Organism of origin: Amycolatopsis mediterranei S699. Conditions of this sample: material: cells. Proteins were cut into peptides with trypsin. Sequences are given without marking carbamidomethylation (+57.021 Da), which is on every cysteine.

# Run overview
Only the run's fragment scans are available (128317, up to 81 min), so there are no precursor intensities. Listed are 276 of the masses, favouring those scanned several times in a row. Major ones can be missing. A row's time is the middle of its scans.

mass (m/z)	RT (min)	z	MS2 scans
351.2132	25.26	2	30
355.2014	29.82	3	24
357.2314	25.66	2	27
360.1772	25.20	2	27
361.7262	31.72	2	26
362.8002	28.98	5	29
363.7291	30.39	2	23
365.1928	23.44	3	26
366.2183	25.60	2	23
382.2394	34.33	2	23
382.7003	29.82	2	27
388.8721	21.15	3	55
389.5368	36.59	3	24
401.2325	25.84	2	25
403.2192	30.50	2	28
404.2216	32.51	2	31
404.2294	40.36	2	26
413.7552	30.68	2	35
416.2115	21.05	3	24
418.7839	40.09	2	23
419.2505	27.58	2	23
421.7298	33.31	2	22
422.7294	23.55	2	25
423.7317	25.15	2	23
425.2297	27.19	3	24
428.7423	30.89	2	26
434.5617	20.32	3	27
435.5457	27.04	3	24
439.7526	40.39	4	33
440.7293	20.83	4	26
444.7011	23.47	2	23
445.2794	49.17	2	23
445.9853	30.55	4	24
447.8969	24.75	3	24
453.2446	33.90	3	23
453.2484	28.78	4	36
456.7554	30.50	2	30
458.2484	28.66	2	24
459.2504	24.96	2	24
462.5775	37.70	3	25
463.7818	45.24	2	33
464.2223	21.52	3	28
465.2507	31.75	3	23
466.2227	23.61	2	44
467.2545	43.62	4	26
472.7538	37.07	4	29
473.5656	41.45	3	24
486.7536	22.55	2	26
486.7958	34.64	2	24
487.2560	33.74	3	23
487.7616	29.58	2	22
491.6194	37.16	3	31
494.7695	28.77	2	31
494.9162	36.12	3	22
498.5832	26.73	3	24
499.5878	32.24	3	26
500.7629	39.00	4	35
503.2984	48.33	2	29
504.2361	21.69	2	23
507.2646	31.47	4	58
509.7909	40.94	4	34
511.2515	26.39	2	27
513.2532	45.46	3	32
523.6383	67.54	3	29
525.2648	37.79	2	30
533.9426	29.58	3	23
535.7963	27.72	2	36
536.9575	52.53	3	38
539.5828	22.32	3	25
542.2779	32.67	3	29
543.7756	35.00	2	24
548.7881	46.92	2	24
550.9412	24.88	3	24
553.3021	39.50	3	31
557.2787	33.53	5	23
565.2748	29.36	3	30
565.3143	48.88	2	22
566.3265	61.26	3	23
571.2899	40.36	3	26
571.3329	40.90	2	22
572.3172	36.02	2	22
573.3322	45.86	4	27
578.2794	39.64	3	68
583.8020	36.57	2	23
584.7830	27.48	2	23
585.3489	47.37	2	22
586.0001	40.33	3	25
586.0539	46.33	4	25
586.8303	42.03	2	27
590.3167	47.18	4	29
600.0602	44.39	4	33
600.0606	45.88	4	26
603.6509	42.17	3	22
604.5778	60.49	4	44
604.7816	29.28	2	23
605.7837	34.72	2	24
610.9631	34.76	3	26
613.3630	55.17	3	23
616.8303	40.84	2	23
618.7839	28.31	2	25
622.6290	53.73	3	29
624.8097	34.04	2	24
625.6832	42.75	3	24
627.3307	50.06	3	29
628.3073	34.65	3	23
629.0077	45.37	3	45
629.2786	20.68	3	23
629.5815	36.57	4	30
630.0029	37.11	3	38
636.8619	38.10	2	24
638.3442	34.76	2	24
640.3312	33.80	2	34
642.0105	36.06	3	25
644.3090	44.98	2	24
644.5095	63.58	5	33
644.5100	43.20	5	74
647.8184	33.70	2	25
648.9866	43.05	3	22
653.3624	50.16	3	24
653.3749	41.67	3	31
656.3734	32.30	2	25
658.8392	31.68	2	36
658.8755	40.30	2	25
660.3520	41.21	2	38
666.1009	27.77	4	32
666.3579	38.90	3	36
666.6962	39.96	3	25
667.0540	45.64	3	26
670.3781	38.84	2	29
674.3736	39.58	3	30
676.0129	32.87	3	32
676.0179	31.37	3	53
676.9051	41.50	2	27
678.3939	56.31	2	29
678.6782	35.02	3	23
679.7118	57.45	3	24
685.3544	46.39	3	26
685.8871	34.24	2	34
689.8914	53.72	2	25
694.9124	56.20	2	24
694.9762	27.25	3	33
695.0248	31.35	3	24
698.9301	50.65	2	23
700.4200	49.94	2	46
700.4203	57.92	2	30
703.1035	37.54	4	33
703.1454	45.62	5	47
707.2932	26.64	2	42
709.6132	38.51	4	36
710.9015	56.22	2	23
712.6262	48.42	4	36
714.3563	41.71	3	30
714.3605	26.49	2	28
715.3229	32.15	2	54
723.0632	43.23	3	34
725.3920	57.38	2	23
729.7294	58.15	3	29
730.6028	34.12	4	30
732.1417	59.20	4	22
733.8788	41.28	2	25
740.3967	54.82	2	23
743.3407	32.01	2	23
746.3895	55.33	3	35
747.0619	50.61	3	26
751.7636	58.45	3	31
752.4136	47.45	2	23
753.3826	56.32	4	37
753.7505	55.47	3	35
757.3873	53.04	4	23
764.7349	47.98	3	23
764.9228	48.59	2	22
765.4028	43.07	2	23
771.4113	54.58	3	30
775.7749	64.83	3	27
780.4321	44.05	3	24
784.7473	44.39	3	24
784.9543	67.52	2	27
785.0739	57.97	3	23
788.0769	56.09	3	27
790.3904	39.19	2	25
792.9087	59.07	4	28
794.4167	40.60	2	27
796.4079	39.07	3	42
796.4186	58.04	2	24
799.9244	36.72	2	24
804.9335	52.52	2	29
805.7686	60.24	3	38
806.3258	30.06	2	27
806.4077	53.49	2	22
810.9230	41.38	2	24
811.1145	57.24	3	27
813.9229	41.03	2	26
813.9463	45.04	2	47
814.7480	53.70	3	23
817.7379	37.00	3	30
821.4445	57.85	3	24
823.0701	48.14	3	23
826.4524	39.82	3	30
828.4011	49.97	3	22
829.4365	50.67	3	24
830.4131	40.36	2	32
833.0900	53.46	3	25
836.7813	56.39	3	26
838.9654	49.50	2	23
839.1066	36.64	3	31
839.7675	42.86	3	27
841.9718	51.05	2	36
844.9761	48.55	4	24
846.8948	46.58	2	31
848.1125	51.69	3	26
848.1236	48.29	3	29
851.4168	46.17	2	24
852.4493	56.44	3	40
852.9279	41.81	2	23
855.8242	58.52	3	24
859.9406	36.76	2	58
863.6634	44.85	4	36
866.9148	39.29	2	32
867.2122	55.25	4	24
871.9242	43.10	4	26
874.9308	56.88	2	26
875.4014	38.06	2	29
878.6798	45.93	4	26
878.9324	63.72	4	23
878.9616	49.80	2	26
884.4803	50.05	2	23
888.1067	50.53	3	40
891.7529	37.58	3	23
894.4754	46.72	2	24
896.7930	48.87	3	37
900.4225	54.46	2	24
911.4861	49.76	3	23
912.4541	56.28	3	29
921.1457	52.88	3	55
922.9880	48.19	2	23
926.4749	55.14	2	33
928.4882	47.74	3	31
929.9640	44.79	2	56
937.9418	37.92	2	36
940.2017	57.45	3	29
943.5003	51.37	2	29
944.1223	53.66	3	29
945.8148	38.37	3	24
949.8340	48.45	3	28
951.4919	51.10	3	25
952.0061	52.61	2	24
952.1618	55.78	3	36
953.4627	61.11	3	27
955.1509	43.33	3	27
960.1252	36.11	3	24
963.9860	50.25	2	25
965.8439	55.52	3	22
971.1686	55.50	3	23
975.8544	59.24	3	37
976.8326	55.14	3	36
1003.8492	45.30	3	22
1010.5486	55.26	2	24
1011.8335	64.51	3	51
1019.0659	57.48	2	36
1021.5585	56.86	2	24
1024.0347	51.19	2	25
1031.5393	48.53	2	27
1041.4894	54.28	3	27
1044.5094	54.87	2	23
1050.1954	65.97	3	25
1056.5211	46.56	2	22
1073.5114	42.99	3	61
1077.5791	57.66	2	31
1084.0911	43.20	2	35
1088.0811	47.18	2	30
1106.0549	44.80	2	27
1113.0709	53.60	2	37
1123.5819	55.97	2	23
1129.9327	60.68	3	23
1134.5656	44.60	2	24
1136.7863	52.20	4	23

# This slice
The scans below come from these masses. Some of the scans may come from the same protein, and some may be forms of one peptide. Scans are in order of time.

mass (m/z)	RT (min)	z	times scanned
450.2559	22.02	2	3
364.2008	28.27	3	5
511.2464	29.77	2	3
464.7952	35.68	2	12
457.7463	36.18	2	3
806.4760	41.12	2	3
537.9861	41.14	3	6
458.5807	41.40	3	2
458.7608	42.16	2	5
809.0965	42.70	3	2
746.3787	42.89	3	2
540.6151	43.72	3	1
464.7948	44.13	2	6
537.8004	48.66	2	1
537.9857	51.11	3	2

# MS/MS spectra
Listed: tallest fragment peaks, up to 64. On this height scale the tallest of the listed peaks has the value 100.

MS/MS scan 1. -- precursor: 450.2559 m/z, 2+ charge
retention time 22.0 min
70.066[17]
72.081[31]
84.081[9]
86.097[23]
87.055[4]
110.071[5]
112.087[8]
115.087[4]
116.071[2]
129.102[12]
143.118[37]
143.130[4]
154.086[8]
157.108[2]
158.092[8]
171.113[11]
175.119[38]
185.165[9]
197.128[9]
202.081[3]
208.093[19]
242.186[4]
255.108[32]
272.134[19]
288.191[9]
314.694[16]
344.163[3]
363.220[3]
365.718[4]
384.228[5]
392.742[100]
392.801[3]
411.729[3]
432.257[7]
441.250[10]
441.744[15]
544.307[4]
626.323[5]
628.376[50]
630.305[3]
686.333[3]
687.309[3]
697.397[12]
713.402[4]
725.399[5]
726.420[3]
Top candidate: DRPVTGVR
Probability: 98%
Matched peaks: 70.066 is immonium P; 72.081 is immonium V; 112.087 is immonium R-NH3; 157.108 is y1-H2O; 158.092 is y1-NH3; 175.119 is y1; 197.128 is int(PV); 255.108 is b2-NH3; 272.134 is b2; 314.694 is y6^2; 384.228 is y7-NH3^2; 392.742 is y7^2; 432.257 is y4; 441.250 is precursor-H2O^2; 441.744 is precursor-NH3^2; 626.323 is b6; 628.376 is y6; 697.397 is a7; 725.399 is b7

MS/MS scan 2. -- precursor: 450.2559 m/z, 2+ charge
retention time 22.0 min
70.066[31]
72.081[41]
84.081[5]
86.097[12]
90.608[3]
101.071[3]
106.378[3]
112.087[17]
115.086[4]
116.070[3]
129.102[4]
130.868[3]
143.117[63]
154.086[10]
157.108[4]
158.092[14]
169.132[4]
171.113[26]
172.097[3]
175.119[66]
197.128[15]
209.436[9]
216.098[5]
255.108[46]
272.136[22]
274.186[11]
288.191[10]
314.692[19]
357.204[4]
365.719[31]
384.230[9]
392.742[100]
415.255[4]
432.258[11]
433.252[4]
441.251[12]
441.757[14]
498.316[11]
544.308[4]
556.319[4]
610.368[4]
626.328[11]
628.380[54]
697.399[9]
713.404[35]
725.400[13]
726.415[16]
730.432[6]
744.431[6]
Same precursor as scan 1 and at about the same time. Shared peaks include that scan's b2, b6, b7, y1, y4, y6, y6^2 and y7^2.
Top candidate: DRPVTGVR
Probability: 98%
Matched peaks: 70.066 is immonium P; 72.081 is immonium V; 112.087 is immonium R-NH3; 157.108 is y1-H2O; 158.092 is y1-NH3; 169.132 is int(PV-CO); 175.119 is y1; 197.128 is int(PV); 255.108 is b2-NH3; 272.136 is b2; 274.186 is y2; 314.692 is y6^2; 384.230 is y7-NH3^2; 392.742 is y7^2; 432.258 is y4; 441.251 is precursor-H2O^2; 610.368 is y6-H2O; 626.328 is b6; 628.380 is y6; 697.399 is a7; 725.400 is b7

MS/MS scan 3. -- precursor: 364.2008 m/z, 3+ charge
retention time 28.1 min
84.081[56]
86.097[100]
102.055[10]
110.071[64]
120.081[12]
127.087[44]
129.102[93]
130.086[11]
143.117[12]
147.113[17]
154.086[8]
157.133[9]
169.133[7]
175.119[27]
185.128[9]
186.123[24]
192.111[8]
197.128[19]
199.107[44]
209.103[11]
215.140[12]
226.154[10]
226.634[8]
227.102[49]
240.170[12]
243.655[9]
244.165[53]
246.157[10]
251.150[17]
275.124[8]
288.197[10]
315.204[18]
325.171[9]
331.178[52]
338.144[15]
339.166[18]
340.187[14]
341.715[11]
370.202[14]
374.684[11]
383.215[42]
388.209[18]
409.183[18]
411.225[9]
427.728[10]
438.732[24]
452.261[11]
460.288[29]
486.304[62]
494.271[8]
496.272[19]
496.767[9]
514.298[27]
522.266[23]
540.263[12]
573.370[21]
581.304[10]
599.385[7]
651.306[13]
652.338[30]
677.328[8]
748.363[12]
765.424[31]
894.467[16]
Top candidate: VPELAEHAPK
Probability: 99%
Matched peaks: 84.081 is immonium K-NH3; 86.097 is immonium L/I; 102.055 is immonium E; 110.071 is immonium H; 129.102 is y1-H2O; 130.086 is y1-NH3; 147.113 is y1; 169.133 is a2; 197.128 is b2; 226.154 is y2-H2O; 226.634 is y4^2; 244.165 is y2; 315.204 is y3; 331.178 is y9^3; 338.144 is int(AEH); 340.187 is int(PEL); 383.215 is y7^2; 409.183 is int(AEHA); 411.225 is int(PELA); 438.732 is y8-H2O^2; 452.261 is y4; 540.263 is int(PELAE); 581.304 is y5; 652.338 is y6; 677.328 is int(PELAEH); 765.424 is y7; 894.467 is y8

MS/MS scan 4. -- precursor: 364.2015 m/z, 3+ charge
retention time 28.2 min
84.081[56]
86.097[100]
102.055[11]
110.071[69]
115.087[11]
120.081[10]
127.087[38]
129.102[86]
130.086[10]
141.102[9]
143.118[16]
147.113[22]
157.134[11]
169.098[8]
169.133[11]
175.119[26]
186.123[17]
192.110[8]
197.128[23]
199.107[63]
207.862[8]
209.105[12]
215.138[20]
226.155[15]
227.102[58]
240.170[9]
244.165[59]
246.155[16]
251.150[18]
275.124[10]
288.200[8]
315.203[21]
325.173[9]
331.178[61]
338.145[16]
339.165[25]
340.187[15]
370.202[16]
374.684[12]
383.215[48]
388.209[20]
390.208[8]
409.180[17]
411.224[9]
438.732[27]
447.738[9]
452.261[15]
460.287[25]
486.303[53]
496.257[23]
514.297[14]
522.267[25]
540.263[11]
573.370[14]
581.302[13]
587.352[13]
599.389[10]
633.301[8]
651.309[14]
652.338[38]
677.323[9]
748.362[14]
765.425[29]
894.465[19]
The same precursor as scan 3 and at about the same time. The peaks in common include scan 3's y3, y4, y5, y6, y7, y7^2, y8 and y9^3.
Top candidate: VPELAEHAPK
Probability: 99%
Matched peaks: 84.081 is immonium K-NH3; 86.097 is immonium L/I; 102.055 is immonium E; 110.071 is immonium H; 129.102 is y1-H2O; 130.086 is y1-NH3; 147.113 is y1; 169.133 is a2; 197.128 is b2; 226.155 is y2-H2O; 244.165 is y2; 315.203 is y3; 331.178 is y9^3; 338.145 is int(AEH); 340.187 is int(PEL); 383.215 is y7^2; 409.180 is int(AEHA); 411.224 is int(PELA); 438.732 is y8-H2O^2; 447.738 is y8^2; 452.261 is y4; 540.263 is int(PELAE); 581.302 is y5; 652.338 is y6; 677.323 is int(PELAEH); 765.425 is y7; 894.465 is y8

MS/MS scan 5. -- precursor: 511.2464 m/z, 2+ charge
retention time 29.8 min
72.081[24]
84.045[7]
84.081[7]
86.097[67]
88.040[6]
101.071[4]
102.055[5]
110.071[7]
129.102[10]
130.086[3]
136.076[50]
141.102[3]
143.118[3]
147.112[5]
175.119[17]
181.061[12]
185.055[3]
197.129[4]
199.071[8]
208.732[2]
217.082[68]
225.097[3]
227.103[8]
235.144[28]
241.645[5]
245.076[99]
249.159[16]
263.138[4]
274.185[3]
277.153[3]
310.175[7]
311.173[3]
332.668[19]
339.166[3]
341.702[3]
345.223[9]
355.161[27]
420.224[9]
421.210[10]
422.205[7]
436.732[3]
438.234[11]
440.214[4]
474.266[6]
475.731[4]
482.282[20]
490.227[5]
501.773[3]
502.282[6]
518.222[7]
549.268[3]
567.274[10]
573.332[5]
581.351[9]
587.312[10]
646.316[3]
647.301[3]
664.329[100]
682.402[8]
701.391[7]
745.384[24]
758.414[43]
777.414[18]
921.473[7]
Top candidate: DELPEQYK
Probability: 99%
Matched peaks: 84.045 is immonium E-H2O; 84.081 is immonium K-NH3; 86.097 is immonium L/I; 88.040 is a1; 101.071 is immonium Q; 102.055 is immonium E; 129.102 is y1-H2O; 130.086 is y1-NH3; 136.076 is immonium Y; 147.112 is y1; 217.082 is a2; 227.103 is int(PE); 245.076 is b2; 310.175 is y2; 332.668 is y5^2; 355.161 is int(PEQ); 420.224 is y3-H2O; 421.210 is y3-NH3; 438.234 is y3; 518.222 is int(PEQY); 549.268 is y4-H2O; 567.274 is y4; 646.316 is y5-H2O; 647.301 is y5-NH3; 664.329 is y5; 777.414 is y6
Probable second peptide in the scan: VYGGAVAVER [z=2] - 175.119 is y1; 263.138 is b2; 474.266 is y4; 573.332 is y5; 701.391 is y7; 758.414 is y8; 921.473 is y9

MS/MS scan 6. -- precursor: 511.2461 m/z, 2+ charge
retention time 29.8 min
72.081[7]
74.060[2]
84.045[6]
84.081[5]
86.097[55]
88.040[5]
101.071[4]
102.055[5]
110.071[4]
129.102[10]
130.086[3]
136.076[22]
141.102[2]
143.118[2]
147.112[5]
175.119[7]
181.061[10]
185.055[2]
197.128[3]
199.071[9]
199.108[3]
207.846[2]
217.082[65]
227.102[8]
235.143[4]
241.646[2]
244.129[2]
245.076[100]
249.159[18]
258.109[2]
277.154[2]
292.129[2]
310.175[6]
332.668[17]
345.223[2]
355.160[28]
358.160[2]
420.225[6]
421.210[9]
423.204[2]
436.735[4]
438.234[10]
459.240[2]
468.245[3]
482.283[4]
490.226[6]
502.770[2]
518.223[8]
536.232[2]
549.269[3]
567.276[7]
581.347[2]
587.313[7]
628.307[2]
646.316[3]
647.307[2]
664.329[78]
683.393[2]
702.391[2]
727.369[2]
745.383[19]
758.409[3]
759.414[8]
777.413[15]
Same precursor as scan 5 and at about the same time. The peaks in common include scan 5's b2, y1, y2, y3, y4, y5, y5^2 and y6.
Top candidate: DELPEQYK
Probability: 99%
Matched peaks: 84.045 is immonium E-H2O; 84.081 is immonium K-NH3; 86.097 is immonium L/I; 88.040 is a1; 101.071 is immonium Q; 102.055 is immonium E; 129.102 is y1-H2O; 130.086 is y1-NH3; 136.076 is immonium Y; 147.112 is y1; 199.108 is int(PE-CO); 217.082 is a2; 227.102 is int(PE); 245.076 is b2; 258.109 is int(EQ); 292.129 is int(QY); 310.175 is y2; 332.668 is y5^2; 355.160 is int(PEQ); 358.160 is b3; 420.225 is y3-H2O; 421.210 is y3-NH3; 438.234 is y3; 468.245 is int(LPEQ); 518.223 is int(PEQY); 549.269 is y4-H2O; 567.276 is y4; 646.316 is y5-H2O; 647.307 is y5-NH3; 664.329 is y5; 777.413 is y6

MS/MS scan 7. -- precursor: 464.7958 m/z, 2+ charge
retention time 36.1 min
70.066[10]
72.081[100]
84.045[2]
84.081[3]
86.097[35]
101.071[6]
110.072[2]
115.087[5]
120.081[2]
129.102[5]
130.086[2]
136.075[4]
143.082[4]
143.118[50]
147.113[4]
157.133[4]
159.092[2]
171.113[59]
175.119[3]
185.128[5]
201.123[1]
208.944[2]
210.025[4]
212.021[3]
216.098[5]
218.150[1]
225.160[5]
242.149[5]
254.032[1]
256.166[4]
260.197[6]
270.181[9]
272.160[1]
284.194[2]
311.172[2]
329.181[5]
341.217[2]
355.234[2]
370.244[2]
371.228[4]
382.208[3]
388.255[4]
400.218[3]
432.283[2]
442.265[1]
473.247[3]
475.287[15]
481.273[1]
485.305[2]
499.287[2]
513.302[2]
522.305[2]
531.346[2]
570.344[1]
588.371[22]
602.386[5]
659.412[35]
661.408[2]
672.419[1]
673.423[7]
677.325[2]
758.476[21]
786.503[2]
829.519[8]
Top candidate: VAVALSQLK
Probability: 99%
Matched peaks: 72.081 is immonium V; 84.045 is immonium Q-NH3; 84.081 is immonium K-NH3; 86.097 is immonium L/I; 101.071 is immonium Q; 129.102 is y1-H2O; 130.086 is y1-NH3; 143.118 is a2; 147.113 is y1; 157.133 is int(AL-CO); 171.113 is b2; 185.128 is int(AL); 201.123 is int(LS); 216.098 is int(SQ); 242.149 is int(QL); 260.197 is y2; 270.181 is b3; 272.160 is int(ALS); 311.172 is int(LSQ-H2O); 329.181 is int(LSQ); 341.217 is b4; 355.234 is int(AVAL); 370.244 is y3-H2O; 371.228 is y3-NH3; 388.255 is y3; 400.218 is int(ALSQ); 442.265 is int(LSQL); 475.287 is y4; 588.371 is y5; 659.412 is y6; 758.476 is y7; 829.519 is y8
Probable second peptide in the scan: AALAAVTLAK [z=2] - 143.082 is b2; 218.150 is y2; 256.166 is b3; 432.283 is y4; 531.346 is y5; 602.386 is y6; 673.423 is y7; 786.503 is y8

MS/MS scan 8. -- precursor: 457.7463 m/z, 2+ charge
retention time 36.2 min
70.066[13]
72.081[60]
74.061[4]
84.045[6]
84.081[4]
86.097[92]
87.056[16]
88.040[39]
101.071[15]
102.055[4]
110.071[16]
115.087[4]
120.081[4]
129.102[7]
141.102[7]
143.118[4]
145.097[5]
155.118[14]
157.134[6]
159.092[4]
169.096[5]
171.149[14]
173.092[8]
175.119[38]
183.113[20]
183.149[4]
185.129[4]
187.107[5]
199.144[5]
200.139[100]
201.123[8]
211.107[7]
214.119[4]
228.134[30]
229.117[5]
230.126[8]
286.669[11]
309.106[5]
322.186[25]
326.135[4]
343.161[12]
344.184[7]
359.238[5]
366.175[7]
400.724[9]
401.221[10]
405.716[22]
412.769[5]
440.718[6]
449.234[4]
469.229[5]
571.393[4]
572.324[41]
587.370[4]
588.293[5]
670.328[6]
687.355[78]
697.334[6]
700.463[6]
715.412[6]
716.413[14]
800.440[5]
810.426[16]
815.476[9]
Top candidate: NLDLHFR
Probability: 99%
Matched peaks: 86.097 is immonium L/I; 87.056 is a1; 88.040 is immonium D; 110.071 is immonium H; 120.081 is immonium F; 175.119 is y1; 200.139 is a2; 201.123 is int(LD-CO); 211.107 is b2-NH3; 228.134 is b2; 229.117 is int(LD); 286.669 is y4^2; 322.186 is y2; 326.135 is b3-NH3; 343.161 is b3; 344.184 is y5^2; 366.175 is int(DLH); 400.724 is y6^2; 449.234 is precursor-NH3^2; 572.324 is y4; 670.328 is y5-NH3; 687.355 is y5; 800.440 is y6

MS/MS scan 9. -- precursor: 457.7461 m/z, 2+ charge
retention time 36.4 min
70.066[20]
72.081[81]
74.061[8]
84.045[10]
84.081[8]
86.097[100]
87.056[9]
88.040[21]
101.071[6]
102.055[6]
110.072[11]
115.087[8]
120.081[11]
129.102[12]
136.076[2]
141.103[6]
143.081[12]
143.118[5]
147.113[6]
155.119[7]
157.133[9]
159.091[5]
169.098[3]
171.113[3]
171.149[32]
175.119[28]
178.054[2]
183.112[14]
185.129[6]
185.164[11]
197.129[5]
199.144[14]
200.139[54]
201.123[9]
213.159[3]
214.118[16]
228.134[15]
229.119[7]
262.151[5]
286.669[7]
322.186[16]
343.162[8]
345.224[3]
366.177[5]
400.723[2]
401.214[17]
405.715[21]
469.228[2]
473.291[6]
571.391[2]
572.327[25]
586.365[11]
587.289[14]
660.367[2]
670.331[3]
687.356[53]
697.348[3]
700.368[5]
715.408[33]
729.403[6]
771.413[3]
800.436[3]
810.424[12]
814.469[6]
Same precursor as scan 8 and at about the same time. The peaks in common include scan 8's b3, y1, y2, y4, y4^2, y5, y6 and y6^2.
Top candidate: NLDLHFR
Probability: 98%
Matched peaks: 86.097 is immonium L/I; 87.056 is a1; 88.040 is immonium D; 110.072 is immonium H; 120.081 is immonium F; 175.119 is y1; 200.139 is a2; 201.123 is int(LD-CO); 228.134 is b2; 229.119 is int(LD); 286.669 is y4^2; 322.186 is y2; 343.162 is b3; 366.177 is int(DLH); 400.723 is y6^2; 572.327 is y4; 670.331 is y5-NH3; 687.356 is y5; 800.436 is y6

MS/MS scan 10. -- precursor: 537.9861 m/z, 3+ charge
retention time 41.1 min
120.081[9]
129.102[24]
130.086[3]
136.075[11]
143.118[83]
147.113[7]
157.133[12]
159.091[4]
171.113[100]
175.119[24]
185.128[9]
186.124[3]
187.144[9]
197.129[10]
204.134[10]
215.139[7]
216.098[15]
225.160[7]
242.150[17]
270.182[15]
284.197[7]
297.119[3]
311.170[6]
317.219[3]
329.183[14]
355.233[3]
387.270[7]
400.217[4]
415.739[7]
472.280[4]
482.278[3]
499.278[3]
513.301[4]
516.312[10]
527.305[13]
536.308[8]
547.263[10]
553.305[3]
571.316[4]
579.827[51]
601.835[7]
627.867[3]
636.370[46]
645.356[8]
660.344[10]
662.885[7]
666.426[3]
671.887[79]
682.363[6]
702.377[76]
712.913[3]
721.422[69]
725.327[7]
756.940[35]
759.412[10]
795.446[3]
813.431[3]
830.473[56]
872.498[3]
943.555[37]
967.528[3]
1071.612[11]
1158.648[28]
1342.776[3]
Compared with scan 7, the neutral mass is about 683.36 Da heavier. Shared peaks include that scan's b2 and b3. Shifted by that mass: scan 7's y1 to 830.473 (y7 here), y2 to 943.555 (y8 here), y3 to 1071.612 (y9 here), y4 to 1158.648 (y10 here), y6 to 1342.776 (y12 here).
Top candidate: VAVALSQLKGEEVLR
Probability: 99%
Matched peaks: 143.118 is a2; 157.133 is int(AL-CO); 171.113 is b2; 175.119 is y1; 185.128 is int(AL); 186.124 is int(KG); 216.098 is int(SQ); 242.150 is int(QL); 270.182 is b3; 284.197 is int(VAL); 311.170 is int(LSQ-H2O); 329.183 is int(LSQ); 355.233 is int(AVAL); 387.270 is y3; 400.217 is int(ALSQ); 415.739 is y7^2; 472.280 is y8^2; 516.312 is y4; 527.305 is y9-H2O^2; 536.308 is y9^2; 571.316 is y10-NH3^2; 579.827 is y10^2; 636.370 is y11^2; 645.356 is y5; 671.887 is y12^2; 702.377 is y6; 712.913 is y13-NH3^2; 721.422 is y13^2; 756.940 is y14^2; 830.473 is y7; 943.555 is y8; 1071.612 is y9; 1158.648 is y10; 1342.776 is y12

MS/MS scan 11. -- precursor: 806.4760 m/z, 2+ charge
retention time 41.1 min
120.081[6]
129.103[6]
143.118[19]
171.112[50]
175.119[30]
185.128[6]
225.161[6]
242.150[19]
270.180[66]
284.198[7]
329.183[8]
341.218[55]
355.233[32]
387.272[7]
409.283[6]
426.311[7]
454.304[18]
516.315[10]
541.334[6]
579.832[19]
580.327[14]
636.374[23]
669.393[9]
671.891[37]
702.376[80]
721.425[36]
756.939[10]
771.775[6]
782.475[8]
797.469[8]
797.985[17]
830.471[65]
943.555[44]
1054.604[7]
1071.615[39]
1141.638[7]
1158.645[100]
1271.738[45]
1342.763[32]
Same neutral mass as scan 10, at another charge and at about the same time. The peaks in common include that scan's y9, y10, y10^2, y11^2, y12, y12^2, y13^2 and y14^2.
Top candidate: VAVALSQLKGEEVLR
Probability: 99%
Matched peaks: 143.118 is a2; 171.112 is b2; 175.119 is y1; 185.128 is int(AL); 242.150 is int(QL); 270.180 is b3; 284.198 is int(VAL); 329.183 is int(LSQ); 341.218 is b4; 355.233 is int(AVAL); 387.272 is y3; 426.311 is a5; 454.304 is b5; 516.315 is y4; 541.334 is b6; 579.832 is y10^2; 636.374 is y11^2; 669.393 is b7; 671.891 is y12^2; 702.376 is y6; 721.425 is y13^2; 756.939 is y14^2; 782.475 is b8; 797.469 is precursor-H2O^2; 830.471 is y7; 943.555 is y8; 1054.604 is y9-NH3; 1071.615 is y9; 1141.638 is y10-NH3; 1158.645 is y10; 1271.738 is y11; 1342.763 is y12

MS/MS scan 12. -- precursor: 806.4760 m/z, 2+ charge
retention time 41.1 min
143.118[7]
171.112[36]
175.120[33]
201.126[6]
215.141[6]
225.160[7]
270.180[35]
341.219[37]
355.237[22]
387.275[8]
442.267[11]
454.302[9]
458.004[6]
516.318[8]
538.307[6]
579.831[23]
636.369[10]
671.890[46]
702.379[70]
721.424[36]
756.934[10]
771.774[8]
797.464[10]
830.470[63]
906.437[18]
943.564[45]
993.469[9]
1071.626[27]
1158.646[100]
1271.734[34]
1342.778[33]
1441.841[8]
Same precursor as scan 11 and at about the same time. Shared peaks include that scan's y10, y10^2, y11, y11^2, y12, y12^2, y13^2 and y14^2.
Top candidate: VAVALSQLKGEEVLR
Probability: 99%
Matched peaks: 143.118 is a2; 171.112 is b2; 175.120 is y1; 270.180 is b3; 341.219 is b4; 355.237 is int(AVAL); 387.275 is y3; 442.267 is int(LSQL); 454.302 is b5; 516.318 is y4; 579.831 is y10^2; 636.369 is y11^2; 671.890 is y12^2; 702.379 is y6; 721.424 is y13^2; 756.934 is y14^2; 797.464 is precursor-H2O^2; 830.470 is y7; 943.564 is y8; 1071.626 is y9; 1158.646 is y10; 1271.734 is y11; 1342.778 is y12; 1441.841 is y13

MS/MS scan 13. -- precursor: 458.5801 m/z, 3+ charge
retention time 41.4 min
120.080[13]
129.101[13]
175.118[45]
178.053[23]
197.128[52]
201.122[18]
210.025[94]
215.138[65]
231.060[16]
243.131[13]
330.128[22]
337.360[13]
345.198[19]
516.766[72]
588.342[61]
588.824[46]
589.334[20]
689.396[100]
Top candidate: ELVDDLTGDLKR
Probability: 90%
Matched peaks: 175.118 is y1; 215.138 is a2; 231.060 is int(DD); 243.131 is b2; 330.128 is int(VDD); 345.198 is y6^2; 516.766 is y9^2; 588.342 is y5; 689.396 is y6

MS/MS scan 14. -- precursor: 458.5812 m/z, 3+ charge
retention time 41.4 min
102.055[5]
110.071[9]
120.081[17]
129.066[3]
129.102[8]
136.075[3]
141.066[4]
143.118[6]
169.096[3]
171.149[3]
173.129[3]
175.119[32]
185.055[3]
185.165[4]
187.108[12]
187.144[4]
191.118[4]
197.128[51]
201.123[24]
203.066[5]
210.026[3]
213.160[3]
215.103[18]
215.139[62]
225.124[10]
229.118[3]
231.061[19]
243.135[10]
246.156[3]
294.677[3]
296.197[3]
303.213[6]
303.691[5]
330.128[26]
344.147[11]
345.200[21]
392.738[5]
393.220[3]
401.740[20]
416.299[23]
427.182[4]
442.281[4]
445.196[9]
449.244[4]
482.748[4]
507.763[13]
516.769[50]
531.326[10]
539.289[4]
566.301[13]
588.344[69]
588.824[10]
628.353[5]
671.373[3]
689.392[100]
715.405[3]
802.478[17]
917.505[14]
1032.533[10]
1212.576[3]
The same precursor as scan 13 and at about the same time. Shared peaks include that scan's b2, y1, y5, y6, y6^2 and y9^2.
Top candidate: ELVDDLTGDLKR
Probability: 99%
Matched peaks: 102.055 is a1; 175.119 is y1; 185.165 is int(LV-CO); 187.108 is int(VD-CO); 201.123 is int(DL-CO); 203.066 is int(DD-CO); 213.160 is int(LV); 215.103 is int(VD); 215.139 is a2; 225.124 is b2-H2O; 229.118 is int(DL); 231.061 is int(DD); 243.135 is b2; 294.677 is y5^2; 303.213 is y2; 330.128 is int(VDD); 344.147 is int(DDL); 345.200 is y6^2; 392.738 is y7-H2O^2; 401.740 is y7^2; 416.299 is y3; 507.763 is y9-H2O^2; 516.769 is y9^2; 531.326 is y4; 566.301 is y10^2; 588.344 is y5; 689.392 is y6; 802.478 is y7; 917.505 is y8; 1032.533 is y9

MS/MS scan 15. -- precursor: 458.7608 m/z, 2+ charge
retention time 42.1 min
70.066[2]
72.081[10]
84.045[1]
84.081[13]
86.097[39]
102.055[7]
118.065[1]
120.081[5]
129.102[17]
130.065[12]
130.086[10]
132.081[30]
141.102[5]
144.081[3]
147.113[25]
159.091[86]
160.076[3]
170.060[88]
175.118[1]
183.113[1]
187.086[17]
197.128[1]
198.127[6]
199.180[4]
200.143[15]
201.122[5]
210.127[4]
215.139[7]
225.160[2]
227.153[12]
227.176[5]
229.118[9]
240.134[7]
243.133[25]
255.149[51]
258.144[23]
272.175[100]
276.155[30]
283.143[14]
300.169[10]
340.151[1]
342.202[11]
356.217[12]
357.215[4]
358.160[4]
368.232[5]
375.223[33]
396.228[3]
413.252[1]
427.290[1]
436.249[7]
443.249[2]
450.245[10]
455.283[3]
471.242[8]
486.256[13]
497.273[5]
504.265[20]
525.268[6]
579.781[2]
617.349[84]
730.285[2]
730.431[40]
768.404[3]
Top candidate: WILEVEK
Probability: 99%
Matched peaks: 72.081 is immonium V; 84.045 is immonium E-H2O; 84.081 is immonium K-NH3; 86.097 is immonium L/I; 102.055 is immonium E; 129.102 is y1-H2O; 130.086 is y1-NH3; 147.113 is y1; 159.091 is immonium W; 199.180 is int(IL-CO); 201.122 is int(EV-CO); 215.139 is int(LE-CO); 227.176 is int(IL); 229.118 is int(EV); 243.133 is int(LE); 258.144 is y2-H2O; 272.175 is a2; 276.155 is y2; 300.169 is b2; 340.151 is int(EVE-H2O); 342.202 is int(LEV); 356.217 is int(ILE); 357.215 is y3-H2O; 358.160 is int(EVE); 375.223 is y3; 413.252 is b3; 450.245 is precursor-NH3^2; 455.283 is int(ILEV); 471.242 is int(LEVE); 486.256 is y4-H2O; 504.265 is y4; 617.349 is y5; 730.431 is y6

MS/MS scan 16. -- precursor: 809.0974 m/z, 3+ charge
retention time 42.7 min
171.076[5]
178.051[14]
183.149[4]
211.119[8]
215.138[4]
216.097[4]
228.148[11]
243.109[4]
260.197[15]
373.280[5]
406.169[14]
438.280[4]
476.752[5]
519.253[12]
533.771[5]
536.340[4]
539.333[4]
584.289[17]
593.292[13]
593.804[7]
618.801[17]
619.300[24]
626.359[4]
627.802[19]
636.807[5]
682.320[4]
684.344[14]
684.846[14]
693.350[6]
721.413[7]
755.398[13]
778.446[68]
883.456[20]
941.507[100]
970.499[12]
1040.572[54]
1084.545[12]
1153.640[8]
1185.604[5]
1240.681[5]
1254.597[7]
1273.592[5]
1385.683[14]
Top candidate: ARPITSEQSNTSLVYGGQYILK
Probability: 99%
Matched peaks: 211.119 is b2-NH3; 215.138 is int(IT); 216.097 is int(QS); 228.148 is b2; 243.109 is int(GGQ); 260.197 is y2; 373.280 is y3; 406.169 is int(YGGQ); 438.280 is b4; 476.752 is b9-H2O^2; 533.771 is b10-H2O^2; 536.340 is y4; 539.333 is b5; 584.289 is b11-H2O^2; 593.292 is b11^2; 626.359 is b6; 627.802 is b12-H2O^2; 636.807 is b12^2; 684.344 is b13-H2O^2; 684.846 is b13-NH3^2; 693.350 is b13^2; 721.413 is y6; 755.398 is b7; 778.446 is y7; 883.456 is b8; 941.507 is y8; 970.499 is b9; 1040.572 is y9; 1084.545 is b10; 1153.640 is y10; 1185.604 is b11; 1240.681 is y11; 1254.597 is b12-H2O; 1385.683 is b13

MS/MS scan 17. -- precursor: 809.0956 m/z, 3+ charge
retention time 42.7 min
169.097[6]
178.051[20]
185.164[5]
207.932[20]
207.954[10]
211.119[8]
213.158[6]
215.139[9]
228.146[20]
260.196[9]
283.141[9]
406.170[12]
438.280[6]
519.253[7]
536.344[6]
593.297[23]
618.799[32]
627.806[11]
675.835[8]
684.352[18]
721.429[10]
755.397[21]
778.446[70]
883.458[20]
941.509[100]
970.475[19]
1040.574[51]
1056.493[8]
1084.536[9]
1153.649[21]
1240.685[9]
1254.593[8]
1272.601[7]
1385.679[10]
Same precursor as scan 16 and at about the same time. The peaks in common include scan 16's y2, y4, y6, y7, y8, y9, y10 and y11.
Top candidate: ARPITSEQSNTSLVYGGQYILK
Probability: 99%
Matched peaks: 185.164 is int(LV-CO); 211.119 is b2-NH3; 213.158 is int(LV); 215.139 is int(IT); 228.146 is b2; 260.196 is y2; 406.170 is int(YGGQ); 438.280 is b4; 536.344 is y4; 593.297 is b11^2; 627.806 is b12-H2O^2; 684.352 is b13-H2O^2; 721.429 is y6; 755.397 is b7; 778.446 is y7; 883.458 is b8; 941.509 is y8; 1040.574 is y9; 1084.536 is b10; 1153.649 is y10; 1240.685 is y11; 1254.593 is b12-H2O; 1272.601 is b12; 1385.679 is b13

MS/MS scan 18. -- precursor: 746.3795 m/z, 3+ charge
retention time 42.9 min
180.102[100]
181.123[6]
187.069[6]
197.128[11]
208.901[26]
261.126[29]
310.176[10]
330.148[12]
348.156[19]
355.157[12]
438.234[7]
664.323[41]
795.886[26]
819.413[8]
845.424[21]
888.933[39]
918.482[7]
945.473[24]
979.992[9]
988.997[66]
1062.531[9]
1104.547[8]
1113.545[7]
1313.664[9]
Relative to scan 5, the neutral mass is about 1215.64 Da heavier. Recurring here: that scan's y2, y3 and y5.
Top candidate: IM[Oxidation]SLSVLNEGRDELPEQYK
Probability: 99%
Matched peaks: 187.069 is int(EG); 197.128 is b2-CH4SO; 261.126 is b2; 310.176 is y2; 330.148 is b3-H2O; 348.156 is b3; 355.157 is int(PEQ); 438.234 is y3; 664.323 is y5; 795.886 is y13^2; 845.424 is y14^2; 888.933 is y15^2; 945.473 is y16^2; 979.992 is y17-H2O^2; 988.997 is y17^2; 1062.531 is y18^2; 1313.664 is b12-H2O

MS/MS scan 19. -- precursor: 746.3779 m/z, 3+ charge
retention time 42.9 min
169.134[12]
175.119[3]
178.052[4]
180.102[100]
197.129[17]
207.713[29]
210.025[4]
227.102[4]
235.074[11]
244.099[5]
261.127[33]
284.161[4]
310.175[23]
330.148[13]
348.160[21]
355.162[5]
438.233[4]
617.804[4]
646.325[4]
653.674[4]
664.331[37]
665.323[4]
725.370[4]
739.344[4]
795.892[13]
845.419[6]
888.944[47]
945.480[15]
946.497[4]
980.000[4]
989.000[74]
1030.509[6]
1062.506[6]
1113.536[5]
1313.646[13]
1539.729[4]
Same precursor as scan 18 and at about the same time. Shared peaks include scan 18's y2, y3, y5, y13^2, y14^2, y15^2, y16^2 and y17^2.
Top candidate: IM[Oxidation]SLSVLNEGRDELPEQYK
Probability: 99%
Matched peaks: 197.129 is b2-CH4SO; 227.102 is int(PE); 235.074 is int(M[Oxidation]S); 261.127 is b2; 284.161 is b3-CH4SO; 310.175 is y2; 330.148 is b3-H2O; 348.160 is b3; 355.162 is int(PEQ); 438.233 is y3; 617.804 is y10^2; 646.325 is y5-H2O; 664.331 is y5; 739.344 is y12^2; 795.892 is y13^2; 845.419 is y14^2; 888.944 is y15^2; 945.480 is y16^2; 980.000 is y17-H2O^2; 989.000 is y17^2; 1030.509 is y18-CH4SO^2; 1062.506 is y18^2; 1313.646 is b12-H2O

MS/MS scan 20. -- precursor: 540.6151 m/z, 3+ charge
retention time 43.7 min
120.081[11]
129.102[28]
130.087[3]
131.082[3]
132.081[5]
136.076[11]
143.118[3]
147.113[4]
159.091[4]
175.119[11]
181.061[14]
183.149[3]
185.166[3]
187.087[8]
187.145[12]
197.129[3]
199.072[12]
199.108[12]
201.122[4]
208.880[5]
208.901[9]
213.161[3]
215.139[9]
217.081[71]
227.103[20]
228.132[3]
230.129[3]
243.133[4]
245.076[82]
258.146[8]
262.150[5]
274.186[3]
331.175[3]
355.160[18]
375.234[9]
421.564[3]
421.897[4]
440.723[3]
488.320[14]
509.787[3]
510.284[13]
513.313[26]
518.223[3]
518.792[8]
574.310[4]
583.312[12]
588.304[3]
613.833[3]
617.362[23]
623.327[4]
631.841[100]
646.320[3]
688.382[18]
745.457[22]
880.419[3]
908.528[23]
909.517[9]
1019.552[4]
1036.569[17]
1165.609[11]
Relative to scan 5, this peptide measures about 598.35 Da heavier. The peaks in common include that scan's b2. Moved by the same mass, divided by the ion's charge: scan 5's y1 to 745.457 (y6 here), y2 to 908.528 (y7 here), y3 to 1036.569 (y8 here), y4 to 1165.609 (y9 here), y5^2 to 631.841 (y10^2 here).
Top candidate: DELPEQYKELLSR
Probability: 99%
Matched peaks: 136.076 is immonium Y; 175.119 is y1; 199.108 is int(PE-CO); 201.122 is int(LS); 215.139 is int(EL-CO); 217.081 is a2; 227.103 is int(PE); 243.133 is int(EL); 245.076 is b2; 258.146 is int(KE); 262.150 is y2; 355.160 is int(PEQ); 375.234 is y3; 421.564 is y10^3; 421.897 is y10^3 13C; 488.320 is y4; 509.787 is y8-H2O^2; 510.284 is y8-NH3^2; 518.223 is int(PEQY); 518.792 is y8^2; 574.310 is y9-H2O^2; 583.312 is y9^2; 617.362 is y5; 623.327 is y10-NH3^2; 631.841 is y10^2; 646.320 is int(PEQYK); 688.382 is y11^2; 745.457 is y6; 908.528 is y7; 1019.552 is y8-NH3; 1036.569 is y8; 1165.609 is y9

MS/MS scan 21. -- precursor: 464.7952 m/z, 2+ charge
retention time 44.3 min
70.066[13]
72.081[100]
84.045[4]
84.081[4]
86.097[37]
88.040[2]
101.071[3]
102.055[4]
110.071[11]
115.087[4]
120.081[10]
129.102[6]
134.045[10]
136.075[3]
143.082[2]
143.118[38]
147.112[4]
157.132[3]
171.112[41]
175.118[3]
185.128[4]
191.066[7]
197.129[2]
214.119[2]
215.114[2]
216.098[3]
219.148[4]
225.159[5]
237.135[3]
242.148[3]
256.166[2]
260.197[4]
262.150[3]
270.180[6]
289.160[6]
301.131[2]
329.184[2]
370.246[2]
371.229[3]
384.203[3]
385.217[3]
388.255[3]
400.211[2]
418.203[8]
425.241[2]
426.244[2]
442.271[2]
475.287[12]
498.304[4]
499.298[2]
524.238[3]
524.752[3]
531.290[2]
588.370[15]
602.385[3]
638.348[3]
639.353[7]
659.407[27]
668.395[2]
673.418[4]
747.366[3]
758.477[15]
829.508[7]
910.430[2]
The same precursor as scan 7, but 8 min later. The peaks in common include scan 7's y1, y2, y3, y4, y5, y6, y7 and y8.
Top candidate: VAVALSQLK
Probability: 99%
Matched peaks: 72.081 is immonium V; 84.045 is immonium Q-NH3; 84.081 is immonium K-NH3; 86.097 is immonium L/I; 101.071 is immonium Q; 129.102 is y1-H2O; 143.118 is a2; 147.112 is y1; 157.132 is int(AL-CO); 171.112 is b2; 185.128 is int(AL); 216.098 is int(SQ); 242.148 is int(QL); 260.197 is y2; 270.180 is b3; 329.184 is int(LSQ); 370.246 is y3-H2O; 371.229 is y3-NH3; 388.255 is y3; 475.287 is y4; 588.370 is y5; 659.407 is y6; 758.477 is y7; 829.508 is y8

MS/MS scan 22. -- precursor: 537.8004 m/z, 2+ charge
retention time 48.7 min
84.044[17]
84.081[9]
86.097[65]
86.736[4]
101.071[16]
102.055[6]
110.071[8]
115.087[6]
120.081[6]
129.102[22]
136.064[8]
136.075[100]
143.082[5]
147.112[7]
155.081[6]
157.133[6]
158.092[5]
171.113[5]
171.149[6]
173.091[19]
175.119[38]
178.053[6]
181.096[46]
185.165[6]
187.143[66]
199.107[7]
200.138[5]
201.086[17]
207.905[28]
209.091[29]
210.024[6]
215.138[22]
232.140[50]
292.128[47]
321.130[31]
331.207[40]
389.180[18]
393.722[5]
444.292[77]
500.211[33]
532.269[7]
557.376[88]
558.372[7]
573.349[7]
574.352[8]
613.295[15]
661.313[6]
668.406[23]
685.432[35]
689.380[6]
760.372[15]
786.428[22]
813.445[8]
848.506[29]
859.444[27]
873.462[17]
Top candidate: EPYQLLVGR
Probability: 99%
Matched peaks: 84.044 is immonium E-H2O; 86.097 is immonium L/I; 101.071 is immonium Q; 102.055 is a1; 136.075 is immonium Y; 158.092 is y1-NH3; 175.119 is y1; 199.107 is a2; 209.091 is b2-H2O; 232.140 is y2; 292.128 is int(YQ); 331.207 is y3; 389.180 is int(PYQ); 444.292 is y4; 500.211 is b4-H2O; 557.376 is y5; 613.295 is b5-H2O; 668.406 is y6-NH3; 685.432 is y6; 848.506 is y7

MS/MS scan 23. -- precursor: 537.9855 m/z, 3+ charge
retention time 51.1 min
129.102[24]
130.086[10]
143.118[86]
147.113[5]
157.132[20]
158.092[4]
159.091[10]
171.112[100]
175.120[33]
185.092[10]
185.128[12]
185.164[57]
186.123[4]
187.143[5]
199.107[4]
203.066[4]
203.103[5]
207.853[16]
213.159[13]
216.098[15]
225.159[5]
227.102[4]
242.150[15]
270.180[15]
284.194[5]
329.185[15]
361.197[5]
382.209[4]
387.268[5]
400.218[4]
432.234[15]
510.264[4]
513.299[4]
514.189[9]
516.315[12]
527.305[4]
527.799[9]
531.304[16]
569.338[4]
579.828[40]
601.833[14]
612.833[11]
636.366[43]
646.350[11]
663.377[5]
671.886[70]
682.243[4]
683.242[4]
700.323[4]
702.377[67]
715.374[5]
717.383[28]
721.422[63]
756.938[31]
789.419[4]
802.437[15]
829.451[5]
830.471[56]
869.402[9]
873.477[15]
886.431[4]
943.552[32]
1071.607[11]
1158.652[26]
Same precursor as scan 10, but 10 min later. Shared peaks include scan 10's y8, y9, y10, y10^2, y11^2, y12^2, y13^2 and y14^2.
Top candidate: VAVALSQLKGEEVLR
Probability: 99%
Matched peaks: 143.118 is a2; 157.132 is int(AL-CO); 158.092 is y1-NH3; 171.112 is b2; 175.120 is y1; 185.128 is int(AL); 185.164 is int(VL-CO); 186.123 is int(KG); 213.159 is int(VL); 216.098 is int(SQ); 242.150 is int(QL); 270.180 is b3; 284.194 is int(VAL); 387.268 is y3; 400.218 is int(ALSQ); 516.315 is y4; 527.305 is y9-H2O^2; 527.799 is y9-NH3^2; 579.828 is y10^2; 636.366 is y11^2; 663.377 is y12-NH3^2; 671.886 is y12^2; 702.377 is y6; 721.422 is y13^2; 756.938 is y14^2; 830.471 is y7; 943.552 is y8; 1071.607 is y9; 1158.652 is y10

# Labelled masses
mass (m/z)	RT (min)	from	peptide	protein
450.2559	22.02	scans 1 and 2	DRPVTGVR	Maltokinase (A0A9R0U831)
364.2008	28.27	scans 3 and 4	VPELAEHAPK	Maltokinase (A0A9R0U831)
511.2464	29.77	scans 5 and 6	DELPEQYK	DsbA oxidoreductase (A0A9R0P391)
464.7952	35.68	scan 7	VAVALSQLK	DsbA oxidoreductase (A0A9R0P391)
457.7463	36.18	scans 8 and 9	NLDLHFR	DsbA oxidoreductase (A0A9R0P391)
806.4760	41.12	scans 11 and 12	VAVALSQLKGEEVLR	DsbA oxidoreductase (A0A9R0P391)
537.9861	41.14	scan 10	VAVALSQLKGEEVLR	DsbA oxidoreductase (A0A9R0P391)
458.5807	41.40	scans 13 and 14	ELVDDLTGDLKR	Maltokinase (A0A9R0U831)
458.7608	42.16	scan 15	WILEVEK	DsbA oxidoreductase (A0A9R0P391)
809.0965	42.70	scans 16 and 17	ARPITSEQSNTSLVYGGQYILK	Maltokinase (A0A9R0U831)
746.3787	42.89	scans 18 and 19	IM[Oxidation]SLSVLNEGRDELPEQYK	DsbA oxidoreductase (A0A9R0P391)
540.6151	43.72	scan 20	DELPEQYKELLSR	DsbA oxidoreductase (A0A9R0P391)
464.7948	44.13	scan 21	VAVALSQLK	DsbA oxidoreductase (A0A9R0P391)
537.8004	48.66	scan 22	EPYQLLVGR	Maltokinase (A0A9R0U831)
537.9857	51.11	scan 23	VAVALSQLKGEEVLR	DsbA oxidoreductase (A0A9R0P391)

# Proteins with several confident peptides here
- Scans 1, 2, 3, 4, 13, 14, 16, 17 and 22: 5 peptides of Maltokinase (RAM_13200, A0A9R0U831). These scans cover residues 6-17, 29-36, 64-72, 135-156 and 290-299 of its 459 residues.
- Scans 5, 6, 7, 8, 9, 10, 11, 12, 15, 18, 19, 20, 21 and 23: 7 peptides of DsbA oxidoreductase (RAM_34970, A0A9R0P391). These scans cover residues 27-33, 36-66 and 73-87 of its 206 residues.